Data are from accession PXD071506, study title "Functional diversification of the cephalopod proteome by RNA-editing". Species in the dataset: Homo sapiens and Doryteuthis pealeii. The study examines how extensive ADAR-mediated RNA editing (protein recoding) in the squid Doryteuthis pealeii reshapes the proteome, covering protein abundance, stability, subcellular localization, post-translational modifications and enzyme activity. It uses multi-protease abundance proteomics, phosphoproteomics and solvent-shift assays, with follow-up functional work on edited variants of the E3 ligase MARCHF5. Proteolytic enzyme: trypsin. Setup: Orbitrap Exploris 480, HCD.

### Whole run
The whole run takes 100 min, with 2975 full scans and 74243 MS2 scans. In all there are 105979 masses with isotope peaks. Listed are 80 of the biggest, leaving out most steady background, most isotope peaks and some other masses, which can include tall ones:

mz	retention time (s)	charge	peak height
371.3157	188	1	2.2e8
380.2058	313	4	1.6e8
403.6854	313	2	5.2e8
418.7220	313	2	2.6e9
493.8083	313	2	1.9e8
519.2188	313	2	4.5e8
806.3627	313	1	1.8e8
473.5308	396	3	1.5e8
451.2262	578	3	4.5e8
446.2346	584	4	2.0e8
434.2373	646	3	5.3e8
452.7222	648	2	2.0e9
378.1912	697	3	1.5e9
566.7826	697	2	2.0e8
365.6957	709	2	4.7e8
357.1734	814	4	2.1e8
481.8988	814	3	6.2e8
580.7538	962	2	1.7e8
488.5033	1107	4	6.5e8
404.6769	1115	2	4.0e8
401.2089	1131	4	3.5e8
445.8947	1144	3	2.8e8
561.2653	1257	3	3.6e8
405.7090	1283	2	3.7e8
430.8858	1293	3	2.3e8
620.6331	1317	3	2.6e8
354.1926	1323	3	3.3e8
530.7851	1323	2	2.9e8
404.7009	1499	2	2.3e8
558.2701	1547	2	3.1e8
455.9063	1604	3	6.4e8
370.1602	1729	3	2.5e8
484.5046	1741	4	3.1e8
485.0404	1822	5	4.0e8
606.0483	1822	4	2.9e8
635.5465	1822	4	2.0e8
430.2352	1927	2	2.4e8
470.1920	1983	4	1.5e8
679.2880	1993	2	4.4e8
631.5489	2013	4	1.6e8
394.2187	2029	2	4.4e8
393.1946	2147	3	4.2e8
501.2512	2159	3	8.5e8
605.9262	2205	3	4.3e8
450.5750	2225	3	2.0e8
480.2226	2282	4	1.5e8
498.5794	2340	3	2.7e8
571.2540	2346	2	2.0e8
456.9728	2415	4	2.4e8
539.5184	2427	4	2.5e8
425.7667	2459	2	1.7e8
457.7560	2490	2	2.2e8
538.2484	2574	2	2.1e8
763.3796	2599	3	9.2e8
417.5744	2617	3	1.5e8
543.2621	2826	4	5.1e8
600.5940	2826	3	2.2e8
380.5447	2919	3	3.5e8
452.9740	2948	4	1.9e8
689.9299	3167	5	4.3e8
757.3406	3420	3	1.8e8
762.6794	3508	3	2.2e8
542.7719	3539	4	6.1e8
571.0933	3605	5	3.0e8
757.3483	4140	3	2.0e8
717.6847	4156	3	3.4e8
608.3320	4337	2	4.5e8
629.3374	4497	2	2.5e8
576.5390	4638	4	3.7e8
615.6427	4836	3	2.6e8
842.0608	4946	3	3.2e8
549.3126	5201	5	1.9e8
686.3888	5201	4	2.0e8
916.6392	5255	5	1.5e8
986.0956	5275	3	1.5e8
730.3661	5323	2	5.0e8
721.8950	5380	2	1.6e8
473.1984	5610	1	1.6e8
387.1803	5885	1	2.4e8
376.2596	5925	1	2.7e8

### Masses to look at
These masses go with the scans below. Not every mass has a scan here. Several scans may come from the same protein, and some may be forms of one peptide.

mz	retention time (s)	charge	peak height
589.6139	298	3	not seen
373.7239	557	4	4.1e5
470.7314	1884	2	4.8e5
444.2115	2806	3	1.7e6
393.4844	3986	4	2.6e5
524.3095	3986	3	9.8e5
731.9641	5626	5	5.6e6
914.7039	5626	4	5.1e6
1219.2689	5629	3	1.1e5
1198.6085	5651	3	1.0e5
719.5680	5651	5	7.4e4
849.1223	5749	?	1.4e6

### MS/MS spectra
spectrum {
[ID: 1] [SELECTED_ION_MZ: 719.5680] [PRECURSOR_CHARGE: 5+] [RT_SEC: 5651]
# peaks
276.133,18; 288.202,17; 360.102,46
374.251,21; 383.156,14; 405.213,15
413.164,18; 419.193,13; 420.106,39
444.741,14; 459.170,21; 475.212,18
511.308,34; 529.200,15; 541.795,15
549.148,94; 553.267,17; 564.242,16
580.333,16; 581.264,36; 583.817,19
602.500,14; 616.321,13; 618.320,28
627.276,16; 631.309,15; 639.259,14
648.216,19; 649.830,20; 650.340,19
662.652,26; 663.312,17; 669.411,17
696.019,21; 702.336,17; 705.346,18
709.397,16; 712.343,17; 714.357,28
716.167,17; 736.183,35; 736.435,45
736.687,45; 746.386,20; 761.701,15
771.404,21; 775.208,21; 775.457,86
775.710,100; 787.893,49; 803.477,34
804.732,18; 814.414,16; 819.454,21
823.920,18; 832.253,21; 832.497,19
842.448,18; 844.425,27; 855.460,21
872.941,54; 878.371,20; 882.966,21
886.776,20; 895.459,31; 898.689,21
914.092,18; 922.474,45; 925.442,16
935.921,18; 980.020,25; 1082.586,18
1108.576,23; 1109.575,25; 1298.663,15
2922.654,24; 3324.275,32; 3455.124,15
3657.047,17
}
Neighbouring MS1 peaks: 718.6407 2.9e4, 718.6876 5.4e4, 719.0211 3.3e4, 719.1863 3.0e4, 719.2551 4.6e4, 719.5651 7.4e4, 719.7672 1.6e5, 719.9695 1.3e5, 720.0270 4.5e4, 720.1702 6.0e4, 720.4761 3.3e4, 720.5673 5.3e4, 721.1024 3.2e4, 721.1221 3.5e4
Best match: FQSAAIGALQEASEAYLVGLFEDTNLC[+57.0215]AIHAKR [good]
From: Histone H3.3 (H3-3A, P84243, Homo sapiens)
Fragment annotation: 374.251 [y(3) +AKR] | 511.308 [y(4) +H] | 855.460 [y(7) +C[+57.0215]AI] | 1082.586 [y(9) +NL] | 541.795 [y(9)^2] | 1298.663 [y(11) +DT] | 649.830 [y(11)^2] | 714.357 [y(12)^2 +E] | 787.893 [y(13)^2 +F] | 844.425 [y(14)^2 +L] | 872.941 [y(15)^2 +G] | 922.474 [y(16)^2 +V] | 276.133 [b(2) +FQ] | 618.320 [b(6)] | 746.386 [b(8) +GA] | 705.346 [y(12)-H2O^2] | 842.448 [b(9)-NH3] | 716.167 [parent-NH3^5]

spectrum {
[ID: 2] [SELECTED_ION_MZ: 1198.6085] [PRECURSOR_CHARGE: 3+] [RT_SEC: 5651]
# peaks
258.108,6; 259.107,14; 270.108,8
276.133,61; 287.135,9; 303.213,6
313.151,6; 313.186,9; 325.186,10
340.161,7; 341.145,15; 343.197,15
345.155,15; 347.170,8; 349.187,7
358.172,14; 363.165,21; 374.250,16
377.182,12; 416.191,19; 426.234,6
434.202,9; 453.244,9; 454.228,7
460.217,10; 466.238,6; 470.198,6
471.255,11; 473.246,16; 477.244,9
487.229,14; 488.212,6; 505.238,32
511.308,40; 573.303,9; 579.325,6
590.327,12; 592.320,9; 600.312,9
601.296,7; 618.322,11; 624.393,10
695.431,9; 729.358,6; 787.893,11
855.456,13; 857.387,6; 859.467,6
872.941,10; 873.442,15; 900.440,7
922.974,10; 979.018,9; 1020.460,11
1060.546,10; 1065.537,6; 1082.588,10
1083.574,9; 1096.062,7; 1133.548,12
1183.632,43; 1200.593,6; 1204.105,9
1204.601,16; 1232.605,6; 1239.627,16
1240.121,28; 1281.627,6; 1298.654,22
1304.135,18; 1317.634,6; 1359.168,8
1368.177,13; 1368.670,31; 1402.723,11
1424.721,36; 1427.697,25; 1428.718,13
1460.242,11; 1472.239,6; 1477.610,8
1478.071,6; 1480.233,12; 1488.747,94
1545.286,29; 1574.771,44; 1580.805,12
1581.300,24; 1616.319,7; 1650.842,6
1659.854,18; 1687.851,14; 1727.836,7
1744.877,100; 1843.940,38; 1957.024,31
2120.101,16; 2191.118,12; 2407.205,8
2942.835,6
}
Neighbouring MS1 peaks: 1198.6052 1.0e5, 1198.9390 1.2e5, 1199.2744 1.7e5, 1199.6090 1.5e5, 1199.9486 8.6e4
The same neutral mass as scan 1, in a different charge state and at about the same time. Recurring here: that scan's b(6), y(3), y(4), y(7), y(9), y(11), y(13)^2 and y(15)^2.
Best match: FQSAAIGALQEASEAYLVGLFEDTNLC[+57.0215]AIHAKR [firm]
From: Histone H3.3 (H3-3A, P84243, Homo sapiens)
Fragment annotation: 303.213 [y(2) +KR] | 374.250 [y(3) +A] | 511.308 [y(4) +H] | 624.393 [y(5) +I] | 695.431 [y(6) +A] | 855.456 [y(7) +C[+57.0215]] | 1082.588 [y(9) +NL] | 1183.632 [y(10) +T] | 592.320 [y(10)^2] | 1298.654 [y(11) +D] | 1427.697 [y(12) +E] | 1574.771 [y(13) +F] | 787.893 [y(13)^2] | 1687.851 [y(14) +L] | 1744.877 [y(15) +G] | 872.941 [y(15)^2] | 1843.940 [y(16) +V] | 1957.024 [y(17) +L] | 979.018 [y(17)^2] | 2120.101 [y(18) +Y] | 1060.546 [y(18)^2] | 2191.118 [y(19) +A] | 1096.062 [y(19)^2] | 2407.205 [y(21) +SE] | 1204.105 [y(21)^2] | 1239.627 [y(22)^2 +A] | 1304.135 [y(23)^2 +E] | 1368.177 [y(24)^2 +Q] | 1424.721 [y(25)^2 +L] | 1460.242 [y(26)^2 +A] | 1488.747 [y(27)^2 +G] | 1545.286 [y(28)^2 +I] | 1580.805 [y(29)^2 +A] | 1616.319 [y(30)^2 +A] | 1659.854 [y(31)^2 +S] | 276.133 [b(2) +FQ] | 363.165 [b(3) +S] | 434.202 [b(4) +A] | 505.238 [b(5) +A] | 618.322 [b(6) +I] | 859.467 [b(9) +GAL] | 1281.627 [y(11)-NH3] | 1727.836 [y(15)-NH3] | 1359.168 [y(24)-H2O^2] | 1480.233 [y(27)-NH3^2] | 1650.842 [y(31)-H2O^2] | 259.107 [b(2)-NH3] | 345.155 [b(3)-H2O] | 416.191 [b(4)-H2O] | 487.229 [b(5)-H2O] | 488.212 [b(5)-NH3] | 600.312 [b(6)-H2O] | 601.296 [b(6)-NH3] | 729.358 [b(8)-NH3] | 477.244 [a(5)] | 590.327 [a(6)] | 258.108 [internal-QE] | 287.135 [internal-QSA] | 313.186 [internal-ALQ] | 343.197 [internal-SAAI] | 358.172 [internal-QSAA] | 873.442 [y(15)^2 M+1] | 1204.601 [y(21)^2 M+1] | 1240.121 [y(22)^2 M+1] | 1368.670 [y(24)^2 M+1] | 1581.300 [y(29)^2 M+1]

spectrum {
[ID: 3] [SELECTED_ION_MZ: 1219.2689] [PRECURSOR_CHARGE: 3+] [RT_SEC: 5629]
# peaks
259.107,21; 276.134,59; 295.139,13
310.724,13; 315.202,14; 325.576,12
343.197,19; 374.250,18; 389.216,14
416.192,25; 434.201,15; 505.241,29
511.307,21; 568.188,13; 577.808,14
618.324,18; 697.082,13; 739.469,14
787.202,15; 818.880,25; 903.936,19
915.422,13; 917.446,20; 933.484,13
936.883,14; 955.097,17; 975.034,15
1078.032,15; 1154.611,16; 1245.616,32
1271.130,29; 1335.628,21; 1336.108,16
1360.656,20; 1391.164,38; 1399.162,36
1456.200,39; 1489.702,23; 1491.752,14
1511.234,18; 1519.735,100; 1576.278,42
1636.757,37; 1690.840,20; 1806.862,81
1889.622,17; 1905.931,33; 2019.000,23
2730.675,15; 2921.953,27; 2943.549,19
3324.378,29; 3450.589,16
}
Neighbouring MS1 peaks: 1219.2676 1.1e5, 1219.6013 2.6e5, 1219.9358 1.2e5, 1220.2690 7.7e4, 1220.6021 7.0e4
Best match: FQSAAIGALQEASEAYLVGLFEDTNLC[+119.0041]AIHAKR [tentative]
From: Histone H3.3 (H3-3A, P84243, Homo sapiens), if the peptide is right
Fragment annotation: 374.250 [y(3) +AKR] | 511.307 [y(4) +H] | 917.446 [y(7) +C[+119.0041]AI] | 1245.616 [y(10) +TNL] | 1360.656 [y(11) +D] | 1489.702 [y(12) +E] | 1636.757 [y(13) +F] | 818.880 [y(13)^2] | 1806.862 [y(15) +GL] | 903.936 [y(15)^2] | 1905.931 [y(16) +V] | 2019.000 [y(17) +L] | 1399.162 [y(24)^2] | 1519.735 [y(27)^2 +GAL] | 1576.278 [y(28)^2 +I] | 1690.840 [y(31)^2 +SAA] | 276.134 [b(2) +FQ] | 434.201 [b(4) +SA] | 505.241 [b(5) +A] | 618.324 [b(6) +I] | 1511.234 [y(27)-NH3^2] | 259.107 [b(2)-NH3] | 416.192 [b(4)-H2O] | 343.197 [internal-SAAI]

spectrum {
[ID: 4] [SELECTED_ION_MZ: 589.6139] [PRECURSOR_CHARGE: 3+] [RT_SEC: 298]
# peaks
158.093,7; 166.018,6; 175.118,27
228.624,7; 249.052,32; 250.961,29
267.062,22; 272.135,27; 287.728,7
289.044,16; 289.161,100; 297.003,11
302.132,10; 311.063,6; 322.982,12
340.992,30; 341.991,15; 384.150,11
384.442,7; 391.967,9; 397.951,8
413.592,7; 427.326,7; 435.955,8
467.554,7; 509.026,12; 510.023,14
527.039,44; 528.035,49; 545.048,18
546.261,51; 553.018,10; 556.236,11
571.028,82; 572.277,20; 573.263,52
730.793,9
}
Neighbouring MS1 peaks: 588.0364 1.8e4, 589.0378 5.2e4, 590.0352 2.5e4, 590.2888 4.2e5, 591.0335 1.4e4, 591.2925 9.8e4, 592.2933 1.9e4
Best match: none found

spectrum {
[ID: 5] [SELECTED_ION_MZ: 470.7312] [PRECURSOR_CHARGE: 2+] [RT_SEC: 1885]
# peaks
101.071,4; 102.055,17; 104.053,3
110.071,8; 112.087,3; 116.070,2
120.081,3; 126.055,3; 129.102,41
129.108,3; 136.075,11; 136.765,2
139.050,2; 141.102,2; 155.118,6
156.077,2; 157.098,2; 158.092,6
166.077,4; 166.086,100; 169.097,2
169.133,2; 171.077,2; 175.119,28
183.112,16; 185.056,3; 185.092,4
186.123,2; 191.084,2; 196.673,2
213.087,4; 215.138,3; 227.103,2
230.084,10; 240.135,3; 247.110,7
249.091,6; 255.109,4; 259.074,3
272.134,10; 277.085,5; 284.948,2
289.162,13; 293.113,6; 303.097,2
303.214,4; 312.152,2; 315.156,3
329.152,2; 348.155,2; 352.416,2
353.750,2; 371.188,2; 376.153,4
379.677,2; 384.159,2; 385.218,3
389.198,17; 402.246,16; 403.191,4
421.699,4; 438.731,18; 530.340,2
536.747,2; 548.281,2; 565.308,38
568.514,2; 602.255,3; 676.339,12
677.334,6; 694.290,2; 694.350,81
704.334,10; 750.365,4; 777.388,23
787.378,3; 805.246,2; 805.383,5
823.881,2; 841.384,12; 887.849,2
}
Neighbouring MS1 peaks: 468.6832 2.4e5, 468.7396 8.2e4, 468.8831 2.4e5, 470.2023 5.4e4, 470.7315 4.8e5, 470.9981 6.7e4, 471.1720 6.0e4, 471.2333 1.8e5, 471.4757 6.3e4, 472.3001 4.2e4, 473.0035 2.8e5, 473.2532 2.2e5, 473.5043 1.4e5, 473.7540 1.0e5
Best match: VM[+15.9949]EYINR [good]
From: Clathrin heavy chain 1 (CLTC, Q00610, Homo sapiens)
Fragment annotation: 175.119 [y(1) +R] | 289.162 [y(2) +N] | 402.246 [y(3) +I] | 565.308 [y(4) +Y] | 694.350 [y(5) +E] | 841.384 [y(6) +M[+15.9949]] | 247.110 [b(2) +VM[+15.9949]] | 376.153 [b(3) +E] | 158.092 [y(1)-NH3] | 272.134 [y(2)-NH3] | 385.218 [y(3)-NH3] | 548.281 [y(4)-NH3] | 676.339 [y(5)-H2O] | 777.388 [y(6)-CH4SO] | 183.112 [b(2)-CH4SO] | 312.152 [b(3)-CH4SO] | 348.155 [a(3)] | 438.731 [parent-CH4SO^2] | 102.055 [E immonium] | 104.053 [M immonium] | 112.087 [R-NH3 immonium] | 136.075 [Y immonium]

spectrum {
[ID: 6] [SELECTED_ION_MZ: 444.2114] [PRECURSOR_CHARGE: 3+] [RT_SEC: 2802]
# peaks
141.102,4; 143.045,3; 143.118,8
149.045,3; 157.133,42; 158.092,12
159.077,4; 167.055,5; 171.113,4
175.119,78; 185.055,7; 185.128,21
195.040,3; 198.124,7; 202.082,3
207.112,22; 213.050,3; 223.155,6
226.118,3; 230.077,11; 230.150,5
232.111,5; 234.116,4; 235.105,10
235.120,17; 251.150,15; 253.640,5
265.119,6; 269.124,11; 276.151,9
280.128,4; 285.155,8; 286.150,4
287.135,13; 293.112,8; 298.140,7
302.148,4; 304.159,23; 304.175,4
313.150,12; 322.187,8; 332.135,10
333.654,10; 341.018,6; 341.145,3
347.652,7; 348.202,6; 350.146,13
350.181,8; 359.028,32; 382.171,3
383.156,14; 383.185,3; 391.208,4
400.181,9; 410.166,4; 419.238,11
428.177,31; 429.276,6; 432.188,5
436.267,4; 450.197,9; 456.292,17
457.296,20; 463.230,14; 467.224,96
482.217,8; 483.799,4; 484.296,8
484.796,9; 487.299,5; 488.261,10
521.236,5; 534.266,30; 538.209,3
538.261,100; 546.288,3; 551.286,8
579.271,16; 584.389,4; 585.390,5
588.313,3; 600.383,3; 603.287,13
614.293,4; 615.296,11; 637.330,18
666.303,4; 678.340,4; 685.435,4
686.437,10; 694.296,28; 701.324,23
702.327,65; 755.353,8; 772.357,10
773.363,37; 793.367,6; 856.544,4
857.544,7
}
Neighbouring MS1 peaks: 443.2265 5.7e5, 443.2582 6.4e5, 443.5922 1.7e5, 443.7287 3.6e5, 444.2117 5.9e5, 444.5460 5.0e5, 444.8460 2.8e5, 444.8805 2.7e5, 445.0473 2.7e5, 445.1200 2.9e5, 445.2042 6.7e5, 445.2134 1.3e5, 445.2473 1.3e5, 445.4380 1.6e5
Best match: DPHLAC[+57.0215]VAYER [firm]
From: Clathrin heavy chain 1 (CLTC, Q00610, Homo sapiens) (or a close relative)
Fragment annotation: 175.119 [y(1) +R] | 304.159 [y(2) +E] | 467.224 [y(3) +Y] | 234.116 [y(3)^2] | 538.261 [y(4) +A] | 637.330 [y(5) +V] | 350.146 [b(3) +DPH] | 463.230 [b(4) +L] | 534.266 [b(5) +A] | 694.296 [b(6) +C[+57.0215]] | 347.652 [b(6)^2] | 793.367 [b(7) +V] | 158.092 [y(1)-NH3] | 286.150 [y(2)-H2O] | 287.135 [y(2)-NH3] | 450.197 [y(3)-NH3] | 521.236 [y(4)-NH3] | 332.135 [b(3)-H2O] | 666.303 [a(6)] | 322.187 [internal-HLA] | 348.202 [internal-PHL] | 419.238 [internal-PHLA] | 482.217 [internal-HLAC[+57.0215]] | 579.271 [internal-PHLAC[+57.0215]] | 678.340 [internal-PHLAC[+57.0215]V]

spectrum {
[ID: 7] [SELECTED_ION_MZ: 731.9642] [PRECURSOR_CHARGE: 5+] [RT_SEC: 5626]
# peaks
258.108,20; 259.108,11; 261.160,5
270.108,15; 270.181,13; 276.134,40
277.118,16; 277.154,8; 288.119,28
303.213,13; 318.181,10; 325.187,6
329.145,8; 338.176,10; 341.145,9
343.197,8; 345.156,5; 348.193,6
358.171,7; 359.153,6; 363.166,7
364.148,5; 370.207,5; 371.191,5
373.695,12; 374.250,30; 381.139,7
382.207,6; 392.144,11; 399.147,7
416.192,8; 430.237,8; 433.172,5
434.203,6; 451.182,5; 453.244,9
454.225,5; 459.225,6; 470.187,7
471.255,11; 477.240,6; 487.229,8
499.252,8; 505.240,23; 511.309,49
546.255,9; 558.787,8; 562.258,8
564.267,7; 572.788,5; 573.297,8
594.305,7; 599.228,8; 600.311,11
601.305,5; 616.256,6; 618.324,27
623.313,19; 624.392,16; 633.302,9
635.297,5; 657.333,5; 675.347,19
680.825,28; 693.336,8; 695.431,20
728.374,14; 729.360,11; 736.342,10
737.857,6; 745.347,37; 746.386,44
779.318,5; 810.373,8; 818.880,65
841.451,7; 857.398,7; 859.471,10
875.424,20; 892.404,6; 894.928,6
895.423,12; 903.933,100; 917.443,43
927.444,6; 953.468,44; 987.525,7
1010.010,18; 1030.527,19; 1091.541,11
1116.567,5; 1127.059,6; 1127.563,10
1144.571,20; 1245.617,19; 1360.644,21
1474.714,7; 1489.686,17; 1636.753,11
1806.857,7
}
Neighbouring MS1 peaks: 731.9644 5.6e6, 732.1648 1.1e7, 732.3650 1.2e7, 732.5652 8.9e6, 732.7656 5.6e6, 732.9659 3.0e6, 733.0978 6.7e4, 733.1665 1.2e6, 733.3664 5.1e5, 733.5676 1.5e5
Compared with scan 2, the neutral mass is about 61.98 Da heavier. Recurring here: that scan's b(5), b(6), b(9), y(2), y(3), y(4), y(5) and y(6). Shifted by that mass, divided by the ion's charge: scan 2's y(7) to 917.443, y(9) to 1144.571, y(10) to 1245.617, y(10)^2 to 623.313, y(11) to 1360.644.
Best match: FQSAAIGALQEASEAYLVGLFEDTNLC[+119.0041]AIHAKR [good]
From: Histone H3.3 (H3-3A, P84243, Homo sapiens)
Fragment annotation: 303.213 [y(2) +KR] | 374.250 [y(3) +A] | 511.309 [y(4) +H] | 624.392 [y(5) +I] | 695.431 [y(6) +A] | 917.443 [y(7) +C[+119.0041]] | 459.225 [y(7)^2] | 1030.527 [y(8) +L] | 1144.571 [y(9) +N] | 572.788 [y(9)^2] | 1245.617 [y(10) +T] | 623.313 [y(10)^2] | 1360.644 [y(11) +D] | 680.825 [y(11)^2] | 1489.686 [y(12) +E] | 745.347 [y(12)^2] | 1636.753 [y(13) +F] | 818.880 [y(13)^2] | 546.255 [y(13)^3] | 875.424 [y(14)^2 +L] | 1806.857 [y(15) +G] | 903.933 [y(15)^2] | 953.468 [y(16)^2 +V] | 1010.010 [y(17)^2 +L] | 1091.541 [y(18)^2 +Y] | 1127.059 [y(19)^2 +A] | 1127.563 [y(31)^3] | 276.134 [b(2) +FQ] | 363.166 [b(3) +S] | 434.203 [b(4) +A] | 505.240 [b(5) +A] | 618.324 [b(6) +I] | 675.347 [b(7) +G] | 746.386 [b(8) +A] | 859.471 [b(9) +L] | 987.525 [b(10) +Q] | 1116.567 [b(11) +E] | 1474.714 [b(15)] | 736.342 [y(12)-H2O^2] | 810.373 [y(13)-NH3^2] | 894.928 [y(15)-H2O^2] | 895.423 [y(15)-NH3^2] | 259.108 [b(2)-NH3] | 345.156 [b(3)-H2O] | 416.192 [b(4)-H2O] | 487.229 [b(5)-H2O] | 600.311 [b(6)-H2O] | 657.333 [b(7)-H2O] | 729.360 [b(8)-NH3] | 841.451 [b(9)-H2O] | 258.108 [internal-QE] | 261.160 [internal-LF] | 270.108 [internal-EAS-H2O] | 270.181 [internal-LVG] | 277.118 [internal-FE] | 277.154 [internal-YL] | 288.119 [internal-EAS] | 318.181 [internal-GLF] | 329.145 [internal-QEA] | 343.197 [internal-SAAI] | 348.193 [internal-AYL] | 358.171 [internal-QSAA] | 359.153 [internal-ASEA] | 364.148 [internal-EAY] | 370.207 [internal-GALQ] | 371.191 [internal-LQE] | 392.144 [internal-FED] | 451.182 [internal-SEAY]

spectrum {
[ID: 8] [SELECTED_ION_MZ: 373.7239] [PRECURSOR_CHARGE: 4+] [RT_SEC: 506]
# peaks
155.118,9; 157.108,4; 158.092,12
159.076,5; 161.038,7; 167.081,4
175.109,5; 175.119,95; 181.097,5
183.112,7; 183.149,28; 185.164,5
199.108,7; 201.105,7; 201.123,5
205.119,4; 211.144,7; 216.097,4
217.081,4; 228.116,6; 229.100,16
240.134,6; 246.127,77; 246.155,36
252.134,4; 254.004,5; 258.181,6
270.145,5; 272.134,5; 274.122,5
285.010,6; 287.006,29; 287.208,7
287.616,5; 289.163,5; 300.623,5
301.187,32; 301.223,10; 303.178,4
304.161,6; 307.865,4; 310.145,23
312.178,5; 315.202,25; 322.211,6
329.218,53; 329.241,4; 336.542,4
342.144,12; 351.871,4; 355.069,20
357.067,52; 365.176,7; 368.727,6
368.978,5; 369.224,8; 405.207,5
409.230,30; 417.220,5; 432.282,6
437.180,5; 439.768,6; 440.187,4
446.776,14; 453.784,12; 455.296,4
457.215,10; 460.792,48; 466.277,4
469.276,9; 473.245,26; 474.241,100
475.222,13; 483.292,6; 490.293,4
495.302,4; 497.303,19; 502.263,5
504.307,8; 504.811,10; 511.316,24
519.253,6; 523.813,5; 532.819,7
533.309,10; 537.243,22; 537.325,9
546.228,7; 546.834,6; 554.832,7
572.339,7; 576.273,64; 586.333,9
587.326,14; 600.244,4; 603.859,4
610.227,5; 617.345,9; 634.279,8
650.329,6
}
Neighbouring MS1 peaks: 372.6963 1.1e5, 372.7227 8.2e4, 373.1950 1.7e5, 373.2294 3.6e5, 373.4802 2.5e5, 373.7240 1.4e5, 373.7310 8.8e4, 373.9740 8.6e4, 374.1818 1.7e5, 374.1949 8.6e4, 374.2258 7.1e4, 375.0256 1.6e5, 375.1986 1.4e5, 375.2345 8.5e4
Best match: KSAPSTGGVK[+42.0470]KPHR [fair]; or KSAPSTGGVKK[+42.0470]PHR [speculative]
Too few site-determining ions to place the modification firmly.
From: Histone H3.3 (H3-3A, P84243, Homo sapiens)
Fragment annotation, taking the likeliest candidate: 175.119 [y(1) +R] | 312.178 [y(2) +H] | 409.230 [y(3) +P] | 205.119 [y(3)^2] | 537.325 [y(4) +K] | 432.282 [y(7)^2 +GVK[+42.0470]] | 460.792 [y(8)^2 +G] | 511.316 [y(9)^2 +T] | 554.832 [y(10)^2 +S] | 157.108 [y(1)-H2O] | 158.092 [y(1)-NH3] | 199.108 [b(2)-NH3] | 270.145 [b(3)-NH3] | 469.276 [b(10)-H2O^2] | 369.224 [parent-H2O^4] | 216.097 [internal-TGG]

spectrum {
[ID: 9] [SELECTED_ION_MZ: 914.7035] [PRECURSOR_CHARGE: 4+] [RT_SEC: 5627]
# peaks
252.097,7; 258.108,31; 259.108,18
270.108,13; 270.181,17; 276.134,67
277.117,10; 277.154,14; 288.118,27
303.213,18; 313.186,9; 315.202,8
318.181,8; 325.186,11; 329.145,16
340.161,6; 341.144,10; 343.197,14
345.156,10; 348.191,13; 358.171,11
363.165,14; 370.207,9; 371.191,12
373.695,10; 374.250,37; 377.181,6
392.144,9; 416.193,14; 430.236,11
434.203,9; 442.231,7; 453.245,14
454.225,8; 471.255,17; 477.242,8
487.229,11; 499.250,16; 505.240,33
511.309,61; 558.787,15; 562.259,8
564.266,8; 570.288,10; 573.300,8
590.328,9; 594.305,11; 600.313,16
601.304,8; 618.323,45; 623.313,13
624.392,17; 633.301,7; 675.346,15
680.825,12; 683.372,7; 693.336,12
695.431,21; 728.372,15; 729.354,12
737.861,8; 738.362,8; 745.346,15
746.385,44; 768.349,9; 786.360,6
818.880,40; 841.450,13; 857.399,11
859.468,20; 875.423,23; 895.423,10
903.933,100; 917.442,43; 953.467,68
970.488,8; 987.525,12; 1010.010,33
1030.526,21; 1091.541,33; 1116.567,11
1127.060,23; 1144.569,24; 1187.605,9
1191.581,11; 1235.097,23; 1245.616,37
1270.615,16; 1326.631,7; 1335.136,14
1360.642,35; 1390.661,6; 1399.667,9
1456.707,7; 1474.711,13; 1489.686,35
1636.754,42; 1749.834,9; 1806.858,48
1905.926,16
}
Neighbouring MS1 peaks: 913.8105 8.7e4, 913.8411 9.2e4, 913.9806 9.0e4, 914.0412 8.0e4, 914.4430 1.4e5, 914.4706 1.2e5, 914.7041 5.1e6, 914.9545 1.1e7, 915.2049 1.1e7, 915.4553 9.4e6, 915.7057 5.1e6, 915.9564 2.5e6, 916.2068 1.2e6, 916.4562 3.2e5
Same neutral mass as scan 7, at another charge and at about the same time. Recurring here: that scan's y(13)^2, y(14)^2, y(15), y(15)^2, y(16)^2, y(17)^2, y(18)^2 and y(19)^2.
Best match: FQSAAIGALQEASEAYLVGLFEDTNLC[+119.0041]AIHAKR [good]
From: Histone H3.3 (H3-3A, P84243, Homo sapiens)
Fragment annotation: 303.213 [y(2) +KR] | 374.250 [y(3) +A] | 511.309 [y(4) +H] | 624.392 [y(5) +I] | 695.431 [y(6) +A] | 917.442 [y(7) +C[+119.0041]] | 1030.526 [y(8) +L] | 1144.569 [y(9) +N] | 1245.616 [y(10) +T] | 623.313 [y(10)^2] | 1360.642 [y(11) +D] | 680.825 [y(11)^2] | 1489.686 [y(12) +E] | 745.346 [y(12)^2] | 1636.754 [y(13) +F] | 818.880 [y(13)^2] | 1749.834 [y(14) +L] | 875.423 [y(14)^2] | 1806.858 [y(15) +G] | 903.933 [y(15)^2] | 1905.926 [y(16) +V] | 953.467 [y(16)^2] | 1010.010 [y(17)^2 +L] | 1091.541 [y(18)^2 +Y] | 1127.060 [y(19)^2 +A] | 1191.581 [y(20)^2 +E] | 1235.097 [y(21)^2 +S] | 1270.615 [y(22)^2 +A] | 1335.136 [y(23)^2 +E] | 276.134 [b(2) +FQ] | 363.165 [b(3) +S] | 434.203 [b(4) +A] | 505.240 [b(5) +A] | 618.323 [b(6) +I] | 675.346 [b(7) +G] | 746.385 [b(8) +A] | 859.468 [b(9) +L] | 987.525 [b(10) +Q] | 1116.567 [b(11) +E] | 1187.605 [b(12) +A] | 1474.711 [b(15) +SEA] | 895.423 [y(15)-NH3^2] | 1326.631 [y(23)-NH3^2] | 1390.661 [y(24)-NH3^2] | 259.108 [b(2)-NH3] | 345.156 [b(3)-H2O] | 416.193 [b(4)-H2O] | 487.229 [b(5)-H2O] | 600.313 [b(6)-H2O] | 728.372 [b(8)-H2O] | 729.354 [b(8)-NH3] | 841.450 [b(9)-H2O] | 1456.707 [b(15)-H2O] | 477.242 [a(5)] | 590.328 [a(6)] | 258.108 [internal-QE] | 270.108 [internal-EAS-H2O] | 270.181 [internal-LVG] | 277.117 [internal-FE] | 277.154 [internal-YL] | 288.118 [internal-EAS] | 313.186 [internal-ALQ] | 318.181 [internal-GLF] | 329.145 [internal-QEA] | 343.197 [internal-SAAI] | 348.191 [internal-AYL] | 358.171 [internal-QSAA] | 370.207 [internal-GALQ] | 371.191 [internal-LQE] | 392.144 [internal-FED] | 442.231 [internal-ALQE]

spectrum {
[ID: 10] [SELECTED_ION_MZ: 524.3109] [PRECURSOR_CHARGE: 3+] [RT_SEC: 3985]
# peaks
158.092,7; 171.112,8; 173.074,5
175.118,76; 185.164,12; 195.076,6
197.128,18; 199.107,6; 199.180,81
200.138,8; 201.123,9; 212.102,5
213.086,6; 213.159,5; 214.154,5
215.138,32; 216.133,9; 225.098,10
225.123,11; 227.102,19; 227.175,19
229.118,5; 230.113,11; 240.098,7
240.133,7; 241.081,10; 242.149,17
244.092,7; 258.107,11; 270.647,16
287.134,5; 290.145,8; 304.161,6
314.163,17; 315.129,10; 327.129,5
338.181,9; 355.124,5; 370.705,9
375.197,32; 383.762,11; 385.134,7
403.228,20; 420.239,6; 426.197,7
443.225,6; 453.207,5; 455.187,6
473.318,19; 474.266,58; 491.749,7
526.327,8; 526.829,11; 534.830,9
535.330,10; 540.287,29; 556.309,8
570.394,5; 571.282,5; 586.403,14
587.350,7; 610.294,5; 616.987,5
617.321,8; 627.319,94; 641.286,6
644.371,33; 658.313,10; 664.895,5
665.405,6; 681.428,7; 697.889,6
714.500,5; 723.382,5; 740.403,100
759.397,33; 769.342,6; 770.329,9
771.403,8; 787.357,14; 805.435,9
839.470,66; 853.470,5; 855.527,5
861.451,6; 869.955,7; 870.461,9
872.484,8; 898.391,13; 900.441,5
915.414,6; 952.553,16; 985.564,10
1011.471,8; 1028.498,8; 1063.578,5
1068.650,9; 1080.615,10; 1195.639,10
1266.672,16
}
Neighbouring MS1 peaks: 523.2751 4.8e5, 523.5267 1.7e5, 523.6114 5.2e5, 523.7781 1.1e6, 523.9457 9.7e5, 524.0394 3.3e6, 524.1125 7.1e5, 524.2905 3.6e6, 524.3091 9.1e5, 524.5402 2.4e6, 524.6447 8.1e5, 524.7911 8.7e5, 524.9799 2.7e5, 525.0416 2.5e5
Best match: ELSKKLIDGIVAER [firm]
From: 1-phosphatidylinositol 4,5-bisphosphate phosphodiesterase (Q9NBA8, Doryteuthis pealeii)
Fragment annotation: 175.118 [y(1) +R] | 304.161 [y(2) +E] | 375.197 [y(3) +A] | 474.266 [y(4) +V] | 587.350 [y(5) +I] | 644.371 [y(6) +G] | 759.397 [y(7) +D] | 872.484 [y(8) +I] | 985.564 [y(9) +L] | 664.895 [y(12)^2 +SKK] | 158.092 [y(1)-NH3] | 287.134 [y(2)-NH3] | 225.123 [b(2)-H2O] | 681.428 [b(6)-H2O] | 215.138 [a(2)]

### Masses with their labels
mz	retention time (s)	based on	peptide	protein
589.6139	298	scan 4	unknown	-
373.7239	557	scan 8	KSAPSTGGVK[+42.0470]KPHR (site uncertain)	H3-3A
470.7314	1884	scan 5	VM[+15.9949]EYINR	CLTC
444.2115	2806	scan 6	DPHLAC[+57.0215]VAYER	CLTC (or a close relative)
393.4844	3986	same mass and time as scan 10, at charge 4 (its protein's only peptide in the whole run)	ELSKKLIDGIVAER	1-phosphatidylinositol 4,5-bisphosphate phosphodiesterase (Q9NBA8) (rests on one peptide)
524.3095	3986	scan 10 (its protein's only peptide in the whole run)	ELSKKLIDGIVAER	1-phosphatidylinositol 4,5-bisphosphate phosphodiesterase (Q9NBA8) (rests on one peptide)
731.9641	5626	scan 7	FQSAAIGALQEASEAYLVGLFEDTNLC[+119.0041]AIHAKR	H3-3A
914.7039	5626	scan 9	FQSAAIGALQEASEAYLVGLFEDTNLC[+119.0041]AIHAKR	H3-3A
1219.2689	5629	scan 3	FQSAAIGALQEASEAYLVGLFEDTNLC[+119.0041]AIHAKR (only a guess)	H3-3A, if the peptide is right
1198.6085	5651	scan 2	FQSAAIGALQEASEAYLVGLFEDTNLC[+57.0215]AIHAKR	H3-3A
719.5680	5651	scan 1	FQSAAIGALQEASEAYLVGLFEDTNLC[+57.0215]AIHAKR	H3-3A
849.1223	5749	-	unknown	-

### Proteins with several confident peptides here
- Scans 1, 2, 7, 8 and 9: 2 peptides of Histone H3.3 (H3-3A, P84243, Homo sapiens). These scans cover residues 28-41 and 85-117 of its 136 residues. Scan 3 may belong here too.
- Scans 5 and 6: 2 peptides of Clathrin heavy chain 1 (CLTC, Q00610, Homo sapiens). These scans cover residues 913-923 and 1040-1046 of its 1675 residues. 1 of the peptides could also come from a close relative.